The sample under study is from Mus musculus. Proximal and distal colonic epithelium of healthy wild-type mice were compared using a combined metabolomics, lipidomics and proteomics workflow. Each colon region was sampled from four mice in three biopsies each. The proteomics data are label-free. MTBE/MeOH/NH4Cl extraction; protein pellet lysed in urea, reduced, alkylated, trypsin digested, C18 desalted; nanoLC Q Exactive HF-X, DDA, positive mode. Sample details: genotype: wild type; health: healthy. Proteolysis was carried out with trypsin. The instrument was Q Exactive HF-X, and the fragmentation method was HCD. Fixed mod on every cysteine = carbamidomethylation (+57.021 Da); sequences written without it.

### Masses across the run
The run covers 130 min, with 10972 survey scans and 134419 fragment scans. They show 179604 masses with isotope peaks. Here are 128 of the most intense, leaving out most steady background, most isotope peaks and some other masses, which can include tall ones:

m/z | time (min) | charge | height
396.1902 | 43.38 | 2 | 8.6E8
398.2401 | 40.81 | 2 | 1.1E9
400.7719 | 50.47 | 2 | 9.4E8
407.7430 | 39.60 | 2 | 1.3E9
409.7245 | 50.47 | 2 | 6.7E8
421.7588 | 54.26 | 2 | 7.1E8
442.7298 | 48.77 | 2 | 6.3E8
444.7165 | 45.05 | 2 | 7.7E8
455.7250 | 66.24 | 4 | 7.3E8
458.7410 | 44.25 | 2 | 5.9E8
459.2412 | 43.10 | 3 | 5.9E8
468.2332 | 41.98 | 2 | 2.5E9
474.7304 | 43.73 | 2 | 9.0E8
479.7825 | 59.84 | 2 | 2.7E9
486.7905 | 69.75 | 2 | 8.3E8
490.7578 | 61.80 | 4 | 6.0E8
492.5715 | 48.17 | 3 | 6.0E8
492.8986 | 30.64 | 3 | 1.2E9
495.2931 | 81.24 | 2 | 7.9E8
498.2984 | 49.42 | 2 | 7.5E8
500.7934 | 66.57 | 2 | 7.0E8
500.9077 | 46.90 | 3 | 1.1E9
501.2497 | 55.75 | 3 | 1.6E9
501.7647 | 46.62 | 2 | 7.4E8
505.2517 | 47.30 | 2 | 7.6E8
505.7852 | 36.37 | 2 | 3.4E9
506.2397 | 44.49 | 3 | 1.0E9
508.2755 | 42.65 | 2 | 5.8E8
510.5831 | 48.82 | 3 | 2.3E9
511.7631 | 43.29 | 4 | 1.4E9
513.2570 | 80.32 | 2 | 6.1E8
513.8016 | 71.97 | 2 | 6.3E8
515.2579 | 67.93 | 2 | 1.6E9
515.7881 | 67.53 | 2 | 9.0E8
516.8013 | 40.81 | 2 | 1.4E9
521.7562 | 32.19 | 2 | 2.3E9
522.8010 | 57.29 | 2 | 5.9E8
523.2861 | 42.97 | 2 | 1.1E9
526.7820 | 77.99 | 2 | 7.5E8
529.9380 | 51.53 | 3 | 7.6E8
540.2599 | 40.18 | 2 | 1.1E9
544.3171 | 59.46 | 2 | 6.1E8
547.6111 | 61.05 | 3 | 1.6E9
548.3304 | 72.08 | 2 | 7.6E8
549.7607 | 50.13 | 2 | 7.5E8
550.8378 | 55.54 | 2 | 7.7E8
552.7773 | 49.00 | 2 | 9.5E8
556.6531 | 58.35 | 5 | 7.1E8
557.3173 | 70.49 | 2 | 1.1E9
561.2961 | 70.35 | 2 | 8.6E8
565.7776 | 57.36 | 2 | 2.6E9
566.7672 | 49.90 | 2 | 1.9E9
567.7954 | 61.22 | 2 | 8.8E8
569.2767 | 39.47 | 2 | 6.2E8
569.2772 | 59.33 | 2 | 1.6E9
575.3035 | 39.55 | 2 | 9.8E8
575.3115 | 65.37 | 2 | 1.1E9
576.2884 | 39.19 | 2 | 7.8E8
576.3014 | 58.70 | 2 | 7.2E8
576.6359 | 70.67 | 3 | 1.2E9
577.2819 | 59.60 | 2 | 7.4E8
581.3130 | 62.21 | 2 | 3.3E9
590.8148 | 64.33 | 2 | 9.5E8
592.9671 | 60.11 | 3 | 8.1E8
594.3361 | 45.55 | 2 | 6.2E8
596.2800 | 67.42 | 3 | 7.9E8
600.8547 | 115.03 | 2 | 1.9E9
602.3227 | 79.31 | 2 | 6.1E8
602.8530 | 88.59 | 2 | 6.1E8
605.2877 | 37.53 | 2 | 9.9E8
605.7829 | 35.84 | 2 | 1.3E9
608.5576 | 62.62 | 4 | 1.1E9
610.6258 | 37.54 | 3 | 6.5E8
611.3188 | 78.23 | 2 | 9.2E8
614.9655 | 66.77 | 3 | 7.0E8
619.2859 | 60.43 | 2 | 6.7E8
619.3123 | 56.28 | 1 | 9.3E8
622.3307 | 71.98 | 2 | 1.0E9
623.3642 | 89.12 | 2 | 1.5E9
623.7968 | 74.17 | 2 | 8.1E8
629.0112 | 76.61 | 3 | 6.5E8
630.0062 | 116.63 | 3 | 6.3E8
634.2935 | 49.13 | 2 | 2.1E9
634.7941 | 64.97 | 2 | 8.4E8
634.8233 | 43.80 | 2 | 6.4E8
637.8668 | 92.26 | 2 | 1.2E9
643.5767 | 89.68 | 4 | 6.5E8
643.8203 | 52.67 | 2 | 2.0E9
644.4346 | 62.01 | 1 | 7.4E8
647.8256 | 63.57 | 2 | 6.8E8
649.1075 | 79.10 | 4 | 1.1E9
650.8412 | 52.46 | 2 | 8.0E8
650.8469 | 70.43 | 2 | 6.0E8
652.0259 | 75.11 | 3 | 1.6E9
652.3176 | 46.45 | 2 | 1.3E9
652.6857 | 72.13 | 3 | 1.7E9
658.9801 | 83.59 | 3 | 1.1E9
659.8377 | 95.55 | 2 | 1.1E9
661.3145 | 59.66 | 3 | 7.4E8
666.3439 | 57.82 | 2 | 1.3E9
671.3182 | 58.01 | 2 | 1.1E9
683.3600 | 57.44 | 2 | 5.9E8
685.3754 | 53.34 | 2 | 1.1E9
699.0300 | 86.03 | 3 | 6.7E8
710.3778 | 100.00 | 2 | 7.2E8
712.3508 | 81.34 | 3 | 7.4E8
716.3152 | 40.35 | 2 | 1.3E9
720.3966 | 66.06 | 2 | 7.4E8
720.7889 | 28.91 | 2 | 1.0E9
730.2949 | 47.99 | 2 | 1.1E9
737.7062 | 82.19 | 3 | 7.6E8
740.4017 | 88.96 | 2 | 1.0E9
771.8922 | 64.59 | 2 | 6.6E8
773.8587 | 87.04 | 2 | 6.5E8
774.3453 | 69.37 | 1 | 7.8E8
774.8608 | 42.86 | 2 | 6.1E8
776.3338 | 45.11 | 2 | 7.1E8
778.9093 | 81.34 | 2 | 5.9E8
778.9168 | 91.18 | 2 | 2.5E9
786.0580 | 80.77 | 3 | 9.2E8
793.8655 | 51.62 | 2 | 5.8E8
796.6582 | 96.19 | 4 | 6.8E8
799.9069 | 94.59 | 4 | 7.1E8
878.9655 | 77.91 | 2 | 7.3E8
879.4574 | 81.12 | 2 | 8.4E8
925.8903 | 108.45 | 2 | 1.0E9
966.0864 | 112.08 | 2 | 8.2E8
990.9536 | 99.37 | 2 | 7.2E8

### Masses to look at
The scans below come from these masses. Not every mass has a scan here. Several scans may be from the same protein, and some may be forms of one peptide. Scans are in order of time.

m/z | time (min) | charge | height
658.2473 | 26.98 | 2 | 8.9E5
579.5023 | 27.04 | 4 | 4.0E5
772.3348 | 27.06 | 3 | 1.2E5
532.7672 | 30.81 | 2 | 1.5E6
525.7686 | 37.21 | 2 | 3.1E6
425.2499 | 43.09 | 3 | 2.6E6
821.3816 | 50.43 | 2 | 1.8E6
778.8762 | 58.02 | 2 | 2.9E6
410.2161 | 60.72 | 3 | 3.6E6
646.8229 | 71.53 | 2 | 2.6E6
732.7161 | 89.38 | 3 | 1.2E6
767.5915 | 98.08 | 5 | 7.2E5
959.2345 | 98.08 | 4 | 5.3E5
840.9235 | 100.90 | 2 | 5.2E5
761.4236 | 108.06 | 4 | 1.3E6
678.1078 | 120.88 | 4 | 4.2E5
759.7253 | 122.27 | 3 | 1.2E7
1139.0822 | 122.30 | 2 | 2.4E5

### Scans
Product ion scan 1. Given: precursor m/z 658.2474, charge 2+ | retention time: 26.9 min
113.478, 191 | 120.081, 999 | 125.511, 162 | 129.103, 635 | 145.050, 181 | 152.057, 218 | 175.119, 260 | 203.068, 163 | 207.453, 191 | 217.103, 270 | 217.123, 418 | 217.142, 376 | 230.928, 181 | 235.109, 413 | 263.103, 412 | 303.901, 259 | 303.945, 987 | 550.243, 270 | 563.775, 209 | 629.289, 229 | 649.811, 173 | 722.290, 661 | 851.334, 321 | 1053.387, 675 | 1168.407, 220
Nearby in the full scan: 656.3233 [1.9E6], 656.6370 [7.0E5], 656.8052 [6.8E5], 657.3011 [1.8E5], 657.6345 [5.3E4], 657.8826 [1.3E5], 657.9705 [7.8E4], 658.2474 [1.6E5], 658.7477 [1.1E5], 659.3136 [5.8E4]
Fragment assignments: immonium F 120.081; y1 175.119; int DS 203.068; a2 235.109; b2 263.103; y4 550.243; y6 722.290; y7 851.334; y9 1053.387; y10 1168.407
First choice: FDSDEGDQCSR [confident]
From: cGMP-specific 3',5'-cyclic phosphodiesterase (Pde5a, Q8CG03)

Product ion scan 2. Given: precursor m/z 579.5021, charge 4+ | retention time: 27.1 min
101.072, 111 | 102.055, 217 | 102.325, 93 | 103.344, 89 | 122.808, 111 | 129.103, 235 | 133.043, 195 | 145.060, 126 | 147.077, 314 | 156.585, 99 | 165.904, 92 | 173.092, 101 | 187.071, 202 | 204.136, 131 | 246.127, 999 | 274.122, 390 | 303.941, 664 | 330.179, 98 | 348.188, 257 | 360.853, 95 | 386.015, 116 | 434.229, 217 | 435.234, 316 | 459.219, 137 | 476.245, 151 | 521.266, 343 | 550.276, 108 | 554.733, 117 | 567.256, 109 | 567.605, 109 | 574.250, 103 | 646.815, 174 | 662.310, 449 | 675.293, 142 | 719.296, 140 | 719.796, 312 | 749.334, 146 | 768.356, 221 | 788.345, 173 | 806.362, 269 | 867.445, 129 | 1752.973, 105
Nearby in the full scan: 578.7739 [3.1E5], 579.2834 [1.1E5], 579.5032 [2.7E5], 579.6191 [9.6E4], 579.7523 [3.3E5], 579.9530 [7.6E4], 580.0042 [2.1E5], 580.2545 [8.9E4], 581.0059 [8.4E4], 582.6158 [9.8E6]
Fragment assignments: immonium Q 101.072; immonium E 102.055; y1-H2O 129.103; a1 133.043; int GS 145.060; int GE 187.071; y2 204.136; a2 246.127; b2 274.122; y4-H2O 330.179; y4 348.188; y5-NH3 459.219; y5 476.245; y7 662.310; b13^2 719.796; y8 749.334; y9-H2O 788.345; y9 806.362
First choice: CLPGHKEEEDGEGAGSGEQGSGK [probable]
From: Steroid hormone receptor ERR1 (Esrra, O08580)

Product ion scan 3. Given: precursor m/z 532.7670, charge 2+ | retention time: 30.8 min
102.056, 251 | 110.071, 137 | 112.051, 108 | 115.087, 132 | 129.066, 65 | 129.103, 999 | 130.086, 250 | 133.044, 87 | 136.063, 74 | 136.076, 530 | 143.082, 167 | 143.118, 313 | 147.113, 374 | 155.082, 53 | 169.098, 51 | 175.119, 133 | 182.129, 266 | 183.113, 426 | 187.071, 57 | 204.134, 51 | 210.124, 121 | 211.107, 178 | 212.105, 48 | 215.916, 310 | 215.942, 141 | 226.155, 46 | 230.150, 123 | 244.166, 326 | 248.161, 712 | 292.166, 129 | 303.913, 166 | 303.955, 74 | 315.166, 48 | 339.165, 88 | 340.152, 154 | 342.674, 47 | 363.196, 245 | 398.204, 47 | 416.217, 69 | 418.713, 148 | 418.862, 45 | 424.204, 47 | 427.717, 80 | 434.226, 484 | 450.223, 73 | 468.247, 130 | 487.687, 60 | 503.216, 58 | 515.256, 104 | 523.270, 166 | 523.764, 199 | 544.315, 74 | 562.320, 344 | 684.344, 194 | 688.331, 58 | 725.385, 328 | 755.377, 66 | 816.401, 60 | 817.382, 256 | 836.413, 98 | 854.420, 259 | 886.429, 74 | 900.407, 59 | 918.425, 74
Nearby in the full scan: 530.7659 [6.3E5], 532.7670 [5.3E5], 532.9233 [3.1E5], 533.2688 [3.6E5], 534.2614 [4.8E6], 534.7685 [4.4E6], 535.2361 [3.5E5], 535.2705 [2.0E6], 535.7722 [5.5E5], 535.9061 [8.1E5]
Fragment assignments: immonium E 102.056; y1-H2O 129.103; y1-NH3 130.086; immonium Y 136.076; y1 147.113; b3 340.152; y6^2 363.196; y4-H2O 416.217; y4 434.226; y8-H2O^2 468.247; b4 503.216; prec-H2O^2 523.764; y5-H2O 544.315; y5 562.320; y6 725.385; b8-H2O 900.407; b8 918.425
First choice: (-17.03)-QDIYKESAK [probable]
From: Zinc finger protein 583 (Znf583, Q3V080)

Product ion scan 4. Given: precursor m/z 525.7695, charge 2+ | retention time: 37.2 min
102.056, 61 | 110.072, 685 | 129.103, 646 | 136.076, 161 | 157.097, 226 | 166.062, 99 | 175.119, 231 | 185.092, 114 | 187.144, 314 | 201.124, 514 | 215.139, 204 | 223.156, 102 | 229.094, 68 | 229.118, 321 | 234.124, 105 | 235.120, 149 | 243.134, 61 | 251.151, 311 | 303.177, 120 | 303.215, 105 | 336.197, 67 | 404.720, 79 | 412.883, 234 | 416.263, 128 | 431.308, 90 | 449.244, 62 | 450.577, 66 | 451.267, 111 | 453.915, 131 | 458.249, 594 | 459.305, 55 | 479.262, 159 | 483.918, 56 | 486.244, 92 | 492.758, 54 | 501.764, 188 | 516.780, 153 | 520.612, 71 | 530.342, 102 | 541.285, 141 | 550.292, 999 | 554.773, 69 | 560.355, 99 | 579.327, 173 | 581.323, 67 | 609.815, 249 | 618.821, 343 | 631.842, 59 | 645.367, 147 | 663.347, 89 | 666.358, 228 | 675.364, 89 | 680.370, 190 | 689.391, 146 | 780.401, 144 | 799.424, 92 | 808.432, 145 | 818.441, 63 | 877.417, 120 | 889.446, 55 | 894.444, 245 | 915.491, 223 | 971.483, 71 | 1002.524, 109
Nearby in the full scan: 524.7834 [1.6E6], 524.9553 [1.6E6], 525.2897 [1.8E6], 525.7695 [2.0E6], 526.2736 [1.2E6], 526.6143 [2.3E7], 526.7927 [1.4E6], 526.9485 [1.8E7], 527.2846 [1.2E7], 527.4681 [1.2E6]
Fragment assignments: a2 129.103; immonium Y 136.076; b2 157.097; y1 175.119; y2 303.177; y3 416.263; y4 579.327; y5 666.358; y6 780.401; y7-NH3 877.417; y7 894.444
First choice: GVNNSYIQR [confident]
From: cGMP-specific 3',5'-cyclic phosphodiesterase (Pde5a, Q8CG03)
Probable co-eluting peptide: DLLHPSPEEEKRK (3+), giving b2 229.118; y2 303.215; y3 431.308; b4 479.262; y4 560.355; b6 663.347; y5 689.391; y6 818.441; b8 889.446; y7 915.491; y8 1002.524

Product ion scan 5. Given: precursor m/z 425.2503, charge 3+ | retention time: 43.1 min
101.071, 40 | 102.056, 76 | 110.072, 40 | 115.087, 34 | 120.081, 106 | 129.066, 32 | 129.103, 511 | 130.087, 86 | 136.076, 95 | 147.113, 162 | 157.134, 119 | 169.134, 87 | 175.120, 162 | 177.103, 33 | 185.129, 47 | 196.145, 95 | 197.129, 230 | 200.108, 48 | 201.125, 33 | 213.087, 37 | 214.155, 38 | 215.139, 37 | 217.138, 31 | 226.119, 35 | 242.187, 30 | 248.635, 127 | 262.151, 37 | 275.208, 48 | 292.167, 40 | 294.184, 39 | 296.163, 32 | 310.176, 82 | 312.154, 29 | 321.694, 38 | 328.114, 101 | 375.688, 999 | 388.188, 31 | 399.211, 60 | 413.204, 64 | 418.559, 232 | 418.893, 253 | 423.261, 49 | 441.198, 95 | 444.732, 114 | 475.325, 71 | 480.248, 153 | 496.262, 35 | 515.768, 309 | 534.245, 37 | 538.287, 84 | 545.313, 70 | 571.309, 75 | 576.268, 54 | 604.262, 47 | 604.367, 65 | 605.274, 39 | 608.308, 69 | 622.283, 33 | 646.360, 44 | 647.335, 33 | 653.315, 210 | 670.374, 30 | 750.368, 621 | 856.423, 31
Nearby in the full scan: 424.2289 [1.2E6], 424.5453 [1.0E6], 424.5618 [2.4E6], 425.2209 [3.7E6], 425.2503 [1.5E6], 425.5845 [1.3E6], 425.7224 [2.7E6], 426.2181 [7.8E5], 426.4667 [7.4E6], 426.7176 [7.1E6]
Fragment assignments: immonium E 102.056; y1-H2O 129.103; y1-NH3 130.087; y1 147.113; a2 157.134; b2 185.129; y2 275.208; y4 475.325; y9^2 545.313; b5 571.309; y5 604.367; b6 670.374
First choice: ALKEEVESLKK [probable]
From: CTTNBP2 N-terminal-like protein (Cttnbp2nl, Q99LJ0)
Probable co-eluting peptide: VPDDIYK (2+), giving b2 197.129; y2 310.176; b3 312.154; y3 423.261; y4 538.287; y5 653.315; y6 750.368

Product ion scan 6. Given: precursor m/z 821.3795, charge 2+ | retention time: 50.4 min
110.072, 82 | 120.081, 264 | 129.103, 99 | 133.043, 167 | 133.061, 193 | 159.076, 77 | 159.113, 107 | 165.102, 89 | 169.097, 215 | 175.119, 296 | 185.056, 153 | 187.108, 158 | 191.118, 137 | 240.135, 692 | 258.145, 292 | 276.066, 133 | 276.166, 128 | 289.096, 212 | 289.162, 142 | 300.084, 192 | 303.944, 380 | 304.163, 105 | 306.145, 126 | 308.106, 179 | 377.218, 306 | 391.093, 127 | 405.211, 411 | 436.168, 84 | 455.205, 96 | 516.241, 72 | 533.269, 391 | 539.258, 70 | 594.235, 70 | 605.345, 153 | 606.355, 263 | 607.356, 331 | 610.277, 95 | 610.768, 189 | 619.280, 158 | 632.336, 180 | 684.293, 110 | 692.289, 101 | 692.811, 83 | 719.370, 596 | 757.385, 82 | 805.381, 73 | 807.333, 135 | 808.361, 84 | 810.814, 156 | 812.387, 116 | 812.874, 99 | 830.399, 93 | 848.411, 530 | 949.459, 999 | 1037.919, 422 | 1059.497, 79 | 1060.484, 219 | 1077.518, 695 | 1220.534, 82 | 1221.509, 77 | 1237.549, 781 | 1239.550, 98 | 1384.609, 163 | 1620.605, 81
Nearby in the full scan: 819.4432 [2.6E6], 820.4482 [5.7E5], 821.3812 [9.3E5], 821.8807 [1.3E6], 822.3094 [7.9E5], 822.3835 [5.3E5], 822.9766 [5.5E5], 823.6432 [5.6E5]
Fragment assignments: immonium F 120.081; immonium C(cam) 133.043; int SA 159.076; a2 159.113; b2-H2O 169.097; y1 175.119; b2 187.108; b3-H2O 240.135; b3 258.145; int CQ 289.096; y2 304.163; int SAF 306.145; int FC 308.106; a4 377.218; b4 405.211; int FCQ 436.168; y4-NH3 516.241; y4 533.269; y9^2 539.258; y10-H2O^2 610.277; y10-NH3^2 610.768; y10^2 619.280; y5 632.336; y11-NH3^2 684.293; y11^2 692.811; y6 719.370; prec-NH3^2 812.874; y7-H2O 830.399; y7 848.411; y8 949.459; y9-NH3 1060.484; y9 1077.518; b11-NH3 1220.534; b11 1237.549; y11 1384.609
First choice: VSAFCQTESVQTER [confident]
From: CTTNBP2 N-terminal-like protein (Cttnbp2nl, Q99LJ0)

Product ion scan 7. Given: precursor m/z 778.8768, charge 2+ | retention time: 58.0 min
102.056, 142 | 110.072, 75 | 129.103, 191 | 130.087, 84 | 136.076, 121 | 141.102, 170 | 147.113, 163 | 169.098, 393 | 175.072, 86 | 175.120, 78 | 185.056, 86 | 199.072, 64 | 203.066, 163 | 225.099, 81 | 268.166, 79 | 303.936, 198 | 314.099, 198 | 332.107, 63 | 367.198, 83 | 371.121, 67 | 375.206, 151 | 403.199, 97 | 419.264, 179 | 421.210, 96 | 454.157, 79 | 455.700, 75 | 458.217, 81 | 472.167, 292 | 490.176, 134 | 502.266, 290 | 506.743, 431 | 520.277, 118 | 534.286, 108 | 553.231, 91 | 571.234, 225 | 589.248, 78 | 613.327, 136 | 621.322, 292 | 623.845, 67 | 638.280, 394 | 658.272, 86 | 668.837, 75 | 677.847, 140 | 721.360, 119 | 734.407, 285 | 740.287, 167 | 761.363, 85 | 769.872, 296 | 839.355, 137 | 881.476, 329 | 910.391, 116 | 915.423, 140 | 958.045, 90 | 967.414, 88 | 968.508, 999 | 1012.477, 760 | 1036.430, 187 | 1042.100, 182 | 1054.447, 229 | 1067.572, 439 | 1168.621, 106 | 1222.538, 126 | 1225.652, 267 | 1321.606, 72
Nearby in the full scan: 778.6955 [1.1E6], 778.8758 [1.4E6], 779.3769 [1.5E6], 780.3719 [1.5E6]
Fragment assignments: immonium E 102.056; y1-H2O 129.103; y1-NH3 130.087; y1 147.113; a2 175.072; b2-H2O 185.056; b2 203.066; b3-H2O 314.099; b3 332.107; b4-H2O 371.121; y4 419.264; b5-H2O 472.167; b5 490.176; y5 534.286; b6-H2O 571.234; b6 589.248; y12^2 613.327; y6 621.322; b7-H2O 658.272; y13-H2O^2 668.837; y13^2 677.847; y14^2 721.360; y7 734.407; prec-H2O^2 769.872; y8 881.476; y9 968.508; y10 1067.572; y11 1168.621; y12 1225.652
First choice: DSEGTVSFLSDSGKK [confident]
From: cGMP-specific 3',5'-cyclic phosphodiesterase (Pde5a, Q8CG03)

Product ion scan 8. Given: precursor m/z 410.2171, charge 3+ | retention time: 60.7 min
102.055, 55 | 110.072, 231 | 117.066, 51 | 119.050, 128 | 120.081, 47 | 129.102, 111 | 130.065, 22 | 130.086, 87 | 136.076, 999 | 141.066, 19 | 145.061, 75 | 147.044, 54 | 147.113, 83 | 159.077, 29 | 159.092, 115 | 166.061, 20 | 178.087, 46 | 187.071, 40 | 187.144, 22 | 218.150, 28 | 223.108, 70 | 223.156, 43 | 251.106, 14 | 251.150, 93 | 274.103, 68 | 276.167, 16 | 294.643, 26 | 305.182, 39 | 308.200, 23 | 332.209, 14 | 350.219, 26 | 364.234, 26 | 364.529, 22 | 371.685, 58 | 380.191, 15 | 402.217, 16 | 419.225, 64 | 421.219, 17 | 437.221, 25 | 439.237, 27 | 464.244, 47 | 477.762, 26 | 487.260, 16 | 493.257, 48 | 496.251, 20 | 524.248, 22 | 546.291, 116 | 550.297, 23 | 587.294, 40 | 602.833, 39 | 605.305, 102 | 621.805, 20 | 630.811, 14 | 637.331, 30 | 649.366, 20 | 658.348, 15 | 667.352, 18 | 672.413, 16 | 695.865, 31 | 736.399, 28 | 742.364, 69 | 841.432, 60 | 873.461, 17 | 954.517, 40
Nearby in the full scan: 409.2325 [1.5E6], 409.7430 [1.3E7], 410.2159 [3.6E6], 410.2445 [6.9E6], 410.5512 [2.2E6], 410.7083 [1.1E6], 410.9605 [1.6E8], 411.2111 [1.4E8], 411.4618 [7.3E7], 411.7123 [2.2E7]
Fragment assignments: none made
First choice: not identified

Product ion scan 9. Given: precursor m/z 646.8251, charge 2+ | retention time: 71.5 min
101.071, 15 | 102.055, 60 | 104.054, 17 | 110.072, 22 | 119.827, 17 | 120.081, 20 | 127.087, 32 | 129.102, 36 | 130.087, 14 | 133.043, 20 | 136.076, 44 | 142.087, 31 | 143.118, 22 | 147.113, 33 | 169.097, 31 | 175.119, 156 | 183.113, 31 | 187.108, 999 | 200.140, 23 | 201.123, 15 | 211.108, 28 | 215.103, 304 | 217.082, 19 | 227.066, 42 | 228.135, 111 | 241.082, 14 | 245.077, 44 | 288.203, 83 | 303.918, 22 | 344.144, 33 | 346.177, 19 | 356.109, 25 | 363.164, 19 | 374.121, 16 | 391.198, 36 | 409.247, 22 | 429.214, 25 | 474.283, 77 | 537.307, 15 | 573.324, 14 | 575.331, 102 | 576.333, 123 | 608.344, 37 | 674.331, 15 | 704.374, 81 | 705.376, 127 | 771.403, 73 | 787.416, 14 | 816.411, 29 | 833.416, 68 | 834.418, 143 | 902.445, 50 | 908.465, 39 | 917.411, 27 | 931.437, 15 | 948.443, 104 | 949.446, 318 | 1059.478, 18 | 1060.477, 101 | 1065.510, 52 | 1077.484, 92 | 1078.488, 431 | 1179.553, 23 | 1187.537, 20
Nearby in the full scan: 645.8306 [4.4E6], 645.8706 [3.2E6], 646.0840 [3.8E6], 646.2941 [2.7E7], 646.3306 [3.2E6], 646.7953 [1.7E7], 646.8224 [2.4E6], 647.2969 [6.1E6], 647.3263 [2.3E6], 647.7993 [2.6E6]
Fragment assignments: immonium Q 101.071; immonium M 104.054; y1-H2O 129.102; y1-NH3 130.087; immonium Y 136.076; y1 147.113; a2 200.140; b2-NH3 211.108; b2 228.135; b3 391.198; y3 409.247; y4 537.307; y5 608.344; y6 771.403; y7 902.445; y8 1065.510; y9 1179.553
First choice: INYMYAQYVK [probable]
From: cGMP-specific 3',5'-cyclic phosphodiesterase (Pde5a, Q8CG03)
Probable co-eluting peptide: DVEDEETWIR (2+), giving y1 175.119; b2 215.103; y2 288.203; b3 344.144; y3 474.283; y4 575.331; y5 704.374; y6 833.416; y7 948.443; y8 1077.484

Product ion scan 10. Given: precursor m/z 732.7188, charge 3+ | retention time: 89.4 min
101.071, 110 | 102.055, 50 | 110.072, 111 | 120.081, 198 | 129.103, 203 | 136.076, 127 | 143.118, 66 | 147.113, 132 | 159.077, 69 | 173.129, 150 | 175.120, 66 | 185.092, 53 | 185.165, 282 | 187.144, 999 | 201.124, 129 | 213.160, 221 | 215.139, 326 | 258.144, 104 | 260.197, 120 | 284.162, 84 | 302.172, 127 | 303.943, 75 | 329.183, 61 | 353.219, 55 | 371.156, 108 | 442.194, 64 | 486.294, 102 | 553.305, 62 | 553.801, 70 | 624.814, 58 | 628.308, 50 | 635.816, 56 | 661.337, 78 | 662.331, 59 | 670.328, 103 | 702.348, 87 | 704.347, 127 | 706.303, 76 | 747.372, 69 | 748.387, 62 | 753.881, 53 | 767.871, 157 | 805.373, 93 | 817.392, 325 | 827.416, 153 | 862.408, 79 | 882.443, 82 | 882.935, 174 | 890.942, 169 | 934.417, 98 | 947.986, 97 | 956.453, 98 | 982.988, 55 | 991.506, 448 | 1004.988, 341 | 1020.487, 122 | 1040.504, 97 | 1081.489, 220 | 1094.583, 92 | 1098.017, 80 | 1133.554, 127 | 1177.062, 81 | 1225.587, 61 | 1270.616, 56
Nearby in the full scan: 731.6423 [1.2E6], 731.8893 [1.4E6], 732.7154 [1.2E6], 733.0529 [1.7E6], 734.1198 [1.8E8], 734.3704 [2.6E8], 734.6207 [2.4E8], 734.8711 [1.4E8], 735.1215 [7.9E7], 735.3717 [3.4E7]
Fragment assignments: immonium Q 101.071; immonium E 102.055; immonium H 110.072; immonium F 120.081; y1-H2O 129.103; y1 147.113; int LS-CO 173.129; a2 187.144; int LS 201.124; b2 215.139; y2 260.197; b3-H2O 284.162; b3 302.172; int SLQ 329.183; y4 486.294; y5-H2O 628.308; y10^2 635.816; y16^3 661.337; y11^2 704.347; y6 747.372; y12^2 753.881; y13^2 827.416; y14-H2O^2 882.443; y14-NH3^2 882.935; y15^2 947.986; y16-NH3^2 982.988; y16^2 991.506; y8 1020.487
First choice: TLSLQFVHHICLTCPEIK [confident]
From: Proteasome adapter and scaffold protein ECM29 (Ecpas, Q6PDI5)

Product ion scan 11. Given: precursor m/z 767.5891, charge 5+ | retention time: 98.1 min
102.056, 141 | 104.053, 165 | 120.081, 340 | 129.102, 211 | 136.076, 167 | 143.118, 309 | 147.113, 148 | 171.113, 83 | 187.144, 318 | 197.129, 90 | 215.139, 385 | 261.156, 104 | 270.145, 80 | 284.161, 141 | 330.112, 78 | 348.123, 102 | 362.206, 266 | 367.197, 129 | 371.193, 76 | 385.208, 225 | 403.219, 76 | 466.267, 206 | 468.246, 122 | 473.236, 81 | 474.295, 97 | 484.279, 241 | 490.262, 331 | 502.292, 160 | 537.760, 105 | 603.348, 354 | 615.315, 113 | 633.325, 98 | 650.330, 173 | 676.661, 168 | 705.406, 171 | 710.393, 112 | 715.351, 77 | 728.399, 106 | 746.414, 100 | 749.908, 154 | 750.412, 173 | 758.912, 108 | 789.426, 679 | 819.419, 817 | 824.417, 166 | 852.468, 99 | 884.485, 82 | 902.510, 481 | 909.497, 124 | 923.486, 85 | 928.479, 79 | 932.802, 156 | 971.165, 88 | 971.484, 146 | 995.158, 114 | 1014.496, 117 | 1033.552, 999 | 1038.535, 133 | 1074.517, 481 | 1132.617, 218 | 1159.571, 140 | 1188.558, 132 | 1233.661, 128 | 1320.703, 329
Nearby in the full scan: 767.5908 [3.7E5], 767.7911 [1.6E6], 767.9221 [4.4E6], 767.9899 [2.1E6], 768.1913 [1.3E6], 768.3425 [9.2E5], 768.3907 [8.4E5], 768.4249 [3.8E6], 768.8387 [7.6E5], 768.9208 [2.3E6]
Fragment assignments: immonium E 102.056; immonium F 120.081; y1-H2O 129.102; immonium Y 136.076; a2 143.118; y1 147.113; b2 171.113; y3 367.197; y4 468.246; b8 705.406; int PRFNAE 715.351; y14^2 819.419; y7 824.417; b9 852.468; b10 909.497; y8 923.486; y24^3 932.802; b11 1038.535
First choice: GIVGHVAAFGEPLNIKDAYEDPRFNAEVDQITGYK [probable]
From: cGMP-specific 3',5'-cyclic phosphodiesterase (Pde5a, Q8CG03)
Probable co-eluting peptide: LTSTVMLWLQTNK (2+), giving b2 215.139; y2 261.156; y3 362.206; b4 403.219; y4 490.262; b5 502.292; y5 603.348; b6 633.325; b7 746.414; y6 789.426; y7 902.510; y8 1033.552; y9 1132.617; y10 1233.661; y11 1320.703

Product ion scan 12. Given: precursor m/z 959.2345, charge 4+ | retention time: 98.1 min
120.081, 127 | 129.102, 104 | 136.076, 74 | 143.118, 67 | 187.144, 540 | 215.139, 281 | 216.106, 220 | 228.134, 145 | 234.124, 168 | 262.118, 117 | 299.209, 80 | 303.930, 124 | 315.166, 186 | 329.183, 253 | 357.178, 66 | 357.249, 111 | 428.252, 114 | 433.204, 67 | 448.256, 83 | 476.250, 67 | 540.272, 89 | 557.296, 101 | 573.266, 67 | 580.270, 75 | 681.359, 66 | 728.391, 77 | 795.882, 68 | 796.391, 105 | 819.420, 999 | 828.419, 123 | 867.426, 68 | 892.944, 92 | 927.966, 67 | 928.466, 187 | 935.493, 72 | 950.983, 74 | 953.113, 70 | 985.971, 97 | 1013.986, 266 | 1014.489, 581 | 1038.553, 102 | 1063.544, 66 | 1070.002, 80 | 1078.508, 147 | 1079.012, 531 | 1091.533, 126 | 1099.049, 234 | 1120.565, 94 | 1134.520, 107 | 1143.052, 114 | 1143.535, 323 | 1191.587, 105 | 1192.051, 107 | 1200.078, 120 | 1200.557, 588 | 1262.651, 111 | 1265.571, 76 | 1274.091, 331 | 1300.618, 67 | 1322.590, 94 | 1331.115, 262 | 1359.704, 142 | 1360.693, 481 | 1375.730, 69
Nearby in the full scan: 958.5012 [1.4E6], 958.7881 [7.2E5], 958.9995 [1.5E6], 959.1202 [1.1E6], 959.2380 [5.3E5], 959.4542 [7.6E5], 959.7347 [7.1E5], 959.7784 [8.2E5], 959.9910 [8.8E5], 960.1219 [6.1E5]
Fragment assignments: immonium F 120.081; y1-H2O 129.102; immonium Y 136.076; a2 143.118; int KDA 315.166; int DQI 357.178; int IKDA 428.252; y14^2 819.420; y17-H2O^2 1013.986; y17-NH3^2 1014.489; b11 1038.553; b21^2 1099.049
First choice: GIVGHVAAFGEPLNIKDAYEDPRFNAEVDQITGYK [possible]
From: cGMP-specific 3',5'-cyclic phosphodiesterase (Pde5a, Q8CG03), if the peptide is right

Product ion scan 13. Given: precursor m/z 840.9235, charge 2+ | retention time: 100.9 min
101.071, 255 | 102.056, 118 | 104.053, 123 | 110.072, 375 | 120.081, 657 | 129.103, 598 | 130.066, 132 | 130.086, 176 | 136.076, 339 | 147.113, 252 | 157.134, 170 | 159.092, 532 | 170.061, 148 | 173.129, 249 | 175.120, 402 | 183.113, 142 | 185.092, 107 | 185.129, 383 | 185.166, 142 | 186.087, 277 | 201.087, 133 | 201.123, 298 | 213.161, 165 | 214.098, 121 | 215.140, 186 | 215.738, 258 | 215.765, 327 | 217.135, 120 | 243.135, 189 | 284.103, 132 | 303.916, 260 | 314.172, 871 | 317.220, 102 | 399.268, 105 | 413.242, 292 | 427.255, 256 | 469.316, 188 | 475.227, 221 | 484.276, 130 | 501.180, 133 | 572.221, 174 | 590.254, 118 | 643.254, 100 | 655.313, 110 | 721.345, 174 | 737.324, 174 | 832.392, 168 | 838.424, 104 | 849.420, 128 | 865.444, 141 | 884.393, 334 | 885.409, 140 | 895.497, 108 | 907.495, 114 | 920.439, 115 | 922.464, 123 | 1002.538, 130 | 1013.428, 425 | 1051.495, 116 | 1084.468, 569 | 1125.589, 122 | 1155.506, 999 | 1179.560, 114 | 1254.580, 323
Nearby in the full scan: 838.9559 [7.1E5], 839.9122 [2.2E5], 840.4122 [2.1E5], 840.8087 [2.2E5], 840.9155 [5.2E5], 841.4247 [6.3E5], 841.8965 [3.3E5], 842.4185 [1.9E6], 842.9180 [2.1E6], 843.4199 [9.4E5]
Fragment assignments: immonium Q 101.071; immonium E 102.056; immonium F 120.081; a2 157.134; y1 175.120; b2 185.129; b3 314.172; int AELV 413.242; b4 427.255; y4 475.227; y5 590.254; y6 737.324; y7 884.393; y8 1013.428; y9 1084.468; y10 1155.506; y11 1254.580
First choice: IAELVAAEFFDQGDR [probable]
From: cGMP-specific 3',5'-cyclic phosphodiesterase (Pde5a, Q8CG03)

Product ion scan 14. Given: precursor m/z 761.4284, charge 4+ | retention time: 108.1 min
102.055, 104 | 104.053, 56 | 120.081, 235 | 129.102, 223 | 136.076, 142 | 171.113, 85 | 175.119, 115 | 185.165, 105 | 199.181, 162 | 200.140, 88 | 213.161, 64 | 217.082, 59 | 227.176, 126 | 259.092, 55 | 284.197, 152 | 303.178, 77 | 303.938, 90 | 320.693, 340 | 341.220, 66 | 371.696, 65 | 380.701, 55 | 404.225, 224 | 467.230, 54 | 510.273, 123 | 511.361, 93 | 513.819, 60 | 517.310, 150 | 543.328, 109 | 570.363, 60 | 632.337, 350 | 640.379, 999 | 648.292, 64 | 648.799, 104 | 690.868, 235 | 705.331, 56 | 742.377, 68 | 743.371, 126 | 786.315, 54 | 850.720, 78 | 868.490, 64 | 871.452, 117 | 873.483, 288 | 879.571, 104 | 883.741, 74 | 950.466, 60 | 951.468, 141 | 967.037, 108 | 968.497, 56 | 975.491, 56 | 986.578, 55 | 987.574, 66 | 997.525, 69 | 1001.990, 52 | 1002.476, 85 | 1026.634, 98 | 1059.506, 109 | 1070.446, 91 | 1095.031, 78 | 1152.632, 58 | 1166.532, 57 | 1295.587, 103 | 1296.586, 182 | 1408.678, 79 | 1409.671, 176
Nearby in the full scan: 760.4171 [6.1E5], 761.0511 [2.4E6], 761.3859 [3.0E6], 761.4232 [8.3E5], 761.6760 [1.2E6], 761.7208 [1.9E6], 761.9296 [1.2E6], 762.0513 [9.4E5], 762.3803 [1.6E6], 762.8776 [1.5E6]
Fragment assignments: immonium E 102.055; immonium M 104.053; immonium F 120.081; immonium Y 136.076; y1 175.119; a2 185.165; b2 213.161; y6^2 320.693; b5 511.361; b10^2 513.819; y5 543.328; b11^2 570.363; y6 640.379; y8 868.490; b9 879.571; b17^2 967.037; y9 997.525; b10 1026.634; b20^2 1152.632
First choice: VLGKLPSLAFLYMEKNQLEEVPSALPR [probable]
From: Prolargin (Prelp, Q9JK53)

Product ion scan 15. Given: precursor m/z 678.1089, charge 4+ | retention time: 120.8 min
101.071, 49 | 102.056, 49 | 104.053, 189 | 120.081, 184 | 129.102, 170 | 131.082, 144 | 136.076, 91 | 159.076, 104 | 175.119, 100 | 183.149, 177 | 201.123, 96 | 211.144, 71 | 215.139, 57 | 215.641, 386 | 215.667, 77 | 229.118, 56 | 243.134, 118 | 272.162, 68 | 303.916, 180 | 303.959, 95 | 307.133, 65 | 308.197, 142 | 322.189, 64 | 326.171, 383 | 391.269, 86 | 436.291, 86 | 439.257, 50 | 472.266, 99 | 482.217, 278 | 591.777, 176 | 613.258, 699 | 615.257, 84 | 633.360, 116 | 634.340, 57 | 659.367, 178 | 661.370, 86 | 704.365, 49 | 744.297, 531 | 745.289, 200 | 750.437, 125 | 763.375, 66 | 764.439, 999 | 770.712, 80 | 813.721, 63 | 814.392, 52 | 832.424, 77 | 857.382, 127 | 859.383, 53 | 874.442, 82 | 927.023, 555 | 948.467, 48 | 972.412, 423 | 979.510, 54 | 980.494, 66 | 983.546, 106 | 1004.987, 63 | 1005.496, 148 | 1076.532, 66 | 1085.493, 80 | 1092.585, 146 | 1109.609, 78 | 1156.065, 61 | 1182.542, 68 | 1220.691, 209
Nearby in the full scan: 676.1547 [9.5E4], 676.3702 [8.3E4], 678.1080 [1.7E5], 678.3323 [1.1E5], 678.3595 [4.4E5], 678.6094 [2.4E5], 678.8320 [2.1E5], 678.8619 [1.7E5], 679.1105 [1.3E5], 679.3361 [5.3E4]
Fragment assignments: immonium M 104.053; immonium F 120.081; immonium Y 136.076; y1 175.119; int PI-CO 183.149; int LD-CO 201.123; int PI 211.144; int LD 229.118; y4^2 307.133; int PPI 308.197; y2 322.189; int PLD 326.171; int LKPP 436.291; int IPLD 439.257; b12^3 472.266; y3 482.217; y9^2 591.777; y4 613.258; int PPIPLD 633.360; b11^2 659.367; b5 661.370; y5 744.297; b13^2 764.439; b7 832.424; y6 857.382; b16^2 927.023; y7 972.412; b8 979.510; b17^2 983.546; y8 1085.493; b9 1092.585; y9 1182.542; b10 1220.691
First choice: YLRLDGNFLKPPIPLDLMMCFR [confident]
From: Prolargin (Prelp, Q9JK53)

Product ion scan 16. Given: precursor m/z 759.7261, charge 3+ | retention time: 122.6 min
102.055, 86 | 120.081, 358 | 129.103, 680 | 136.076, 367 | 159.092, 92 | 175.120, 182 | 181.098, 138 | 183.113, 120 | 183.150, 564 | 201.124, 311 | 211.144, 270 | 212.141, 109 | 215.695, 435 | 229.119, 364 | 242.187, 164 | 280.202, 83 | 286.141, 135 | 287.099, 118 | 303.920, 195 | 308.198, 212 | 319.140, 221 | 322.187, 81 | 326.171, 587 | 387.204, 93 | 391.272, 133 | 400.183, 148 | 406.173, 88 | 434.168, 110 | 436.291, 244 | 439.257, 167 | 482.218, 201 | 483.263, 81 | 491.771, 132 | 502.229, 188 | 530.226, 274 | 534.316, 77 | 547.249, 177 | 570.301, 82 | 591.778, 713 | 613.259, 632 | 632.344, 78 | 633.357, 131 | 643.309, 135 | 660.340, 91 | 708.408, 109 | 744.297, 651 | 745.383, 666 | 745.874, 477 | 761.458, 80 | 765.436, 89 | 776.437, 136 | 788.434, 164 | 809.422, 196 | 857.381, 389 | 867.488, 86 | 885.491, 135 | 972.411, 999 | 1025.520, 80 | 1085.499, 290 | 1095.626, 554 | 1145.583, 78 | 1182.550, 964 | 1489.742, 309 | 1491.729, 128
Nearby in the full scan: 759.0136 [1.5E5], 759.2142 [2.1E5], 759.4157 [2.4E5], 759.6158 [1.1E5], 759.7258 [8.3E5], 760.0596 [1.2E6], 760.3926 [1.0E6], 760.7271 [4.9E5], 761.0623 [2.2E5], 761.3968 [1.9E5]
Against scan 15, the neutral mass is about 432.25 Da lighter. The peaks in common include scan 15's y3, y4, y5, y6, y7, y8, y9 and y9^2. Shifted by that mass: scan 15's b5 to 229.119 (b2 here), b7 to 400.183 (b4 here), b8 to 547.249 (b5 here), b9 to 660.340 (b6 here), b10 to 788.434 (b7 here).
Fragment assignments: immonium F 120.081; y1 175.120; int PI-CO 183.150; a2 201.124; int PI 211.144; b2 229.119; int LK 242.187; b3 286.141; int DGN 287.099; int PPI 308.198; int GNF 319.140; y2 322.187; int PLD 326.171; b4 400.183; int DGNF 434.168; int LKPP 436.291; int IPLD 439.257; y3 482.218; b9-NH3^2 483.263; b9^2 491.771; b5-NH3 530.226; b5 547.249; int PLDLM 570.301; y9^2 591.778; y4 613.259; a6 632.344; b6-NH3 643.309; b6 660.340; y5 744.297; y12^2 745.383; b7 788.434; y13^2 809.422; y6 857.381; b8 885.491; y7 972.411; y8 1085.499; b10 1095.626; y9 1182.550; y12 1489.742
First choice: LDGNFLKPPIPLDLMMCFR [confident]
From: Prolargin (Prelp, Q9JK53)

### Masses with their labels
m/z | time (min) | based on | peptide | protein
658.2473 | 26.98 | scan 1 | FDSDEGDQCSR | Pde5a
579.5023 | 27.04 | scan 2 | CLPGHKEEEDGEGAGSGEQGSGK | Esrra
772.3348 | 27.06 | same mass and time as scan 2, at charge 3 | CLPGHKEEEDGEGAGSGEQGSGK | Esrra
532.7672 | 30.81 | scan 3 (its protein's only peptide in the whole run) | (-17.03)-QDIYKESAK | Znf583 (rests on one peptide)
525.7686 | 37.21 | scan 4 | GVNNSYIQR | Pde5a
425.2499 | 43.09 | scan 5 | ALKEEVESLKK | Cttnbp2nl
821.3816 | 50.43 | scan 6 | VSAFCQTESVQTER | Cttnbp2nl
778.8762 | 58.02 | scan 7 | DSEGTVSFLSDSGKK | Pde5a
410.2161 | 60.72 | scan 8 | not assigned | -
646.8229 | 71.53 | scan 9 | INYMYAQYVK | Pde5a
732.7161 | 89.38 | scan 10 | TLSLQFVHHICLTCPEIK | Ecpas
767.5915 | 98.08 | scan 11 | GIVGHVAAFGEPLNIKDAYEDPRFNAEVDQITGYK | Pde5a
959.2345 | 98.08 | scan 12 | GIVGHVAAFGEPLNIKDAYEDPRFNAEVDQITGYK (uncertain) | Pde5a, if the peptide is right
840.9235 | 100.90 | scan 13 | IAELVAAEFFDQGDR | Pde5a
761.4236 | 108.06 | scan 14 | VLGKLPSLAFLYMEKNQLEEVPSALPR | Prelp
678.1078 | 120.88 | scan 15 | YLRLDGNFLKPPIPLDLMMCFR | Prelp
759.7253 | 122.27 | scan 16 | LDGNFLKPPIPLDLMMCFR | Prelp
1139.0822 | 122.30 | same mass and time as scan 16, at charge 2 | LDGNFLKPPIPLDLMMCFR | Prelp

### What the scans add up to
- Scans 1, 4, 7, 9, 11 and 13: 6 peptides of cGMP-specific 3',5'-cyclic phosphodiesterase (Pde5a, Q8CG03). These scans cover residues 107-121, 131-141, 218-252, 397-406, 649-657 and 768-782 of its 865 residues. Scan 12 may belong here too.
- Scans 5 and 6: 2 peptides of CTTNBP2 N-terminal-like protein (Cttnbp2nl, Q99LJ0). These scans cover residues 262-272 and 308-321 of its 638 residues.
- Scans 14, 15 and 16: 3 peptides of Prolargin (Prelp, Q9JK53). These scans cover residues 141-167 and 350-371 of its 378 residues.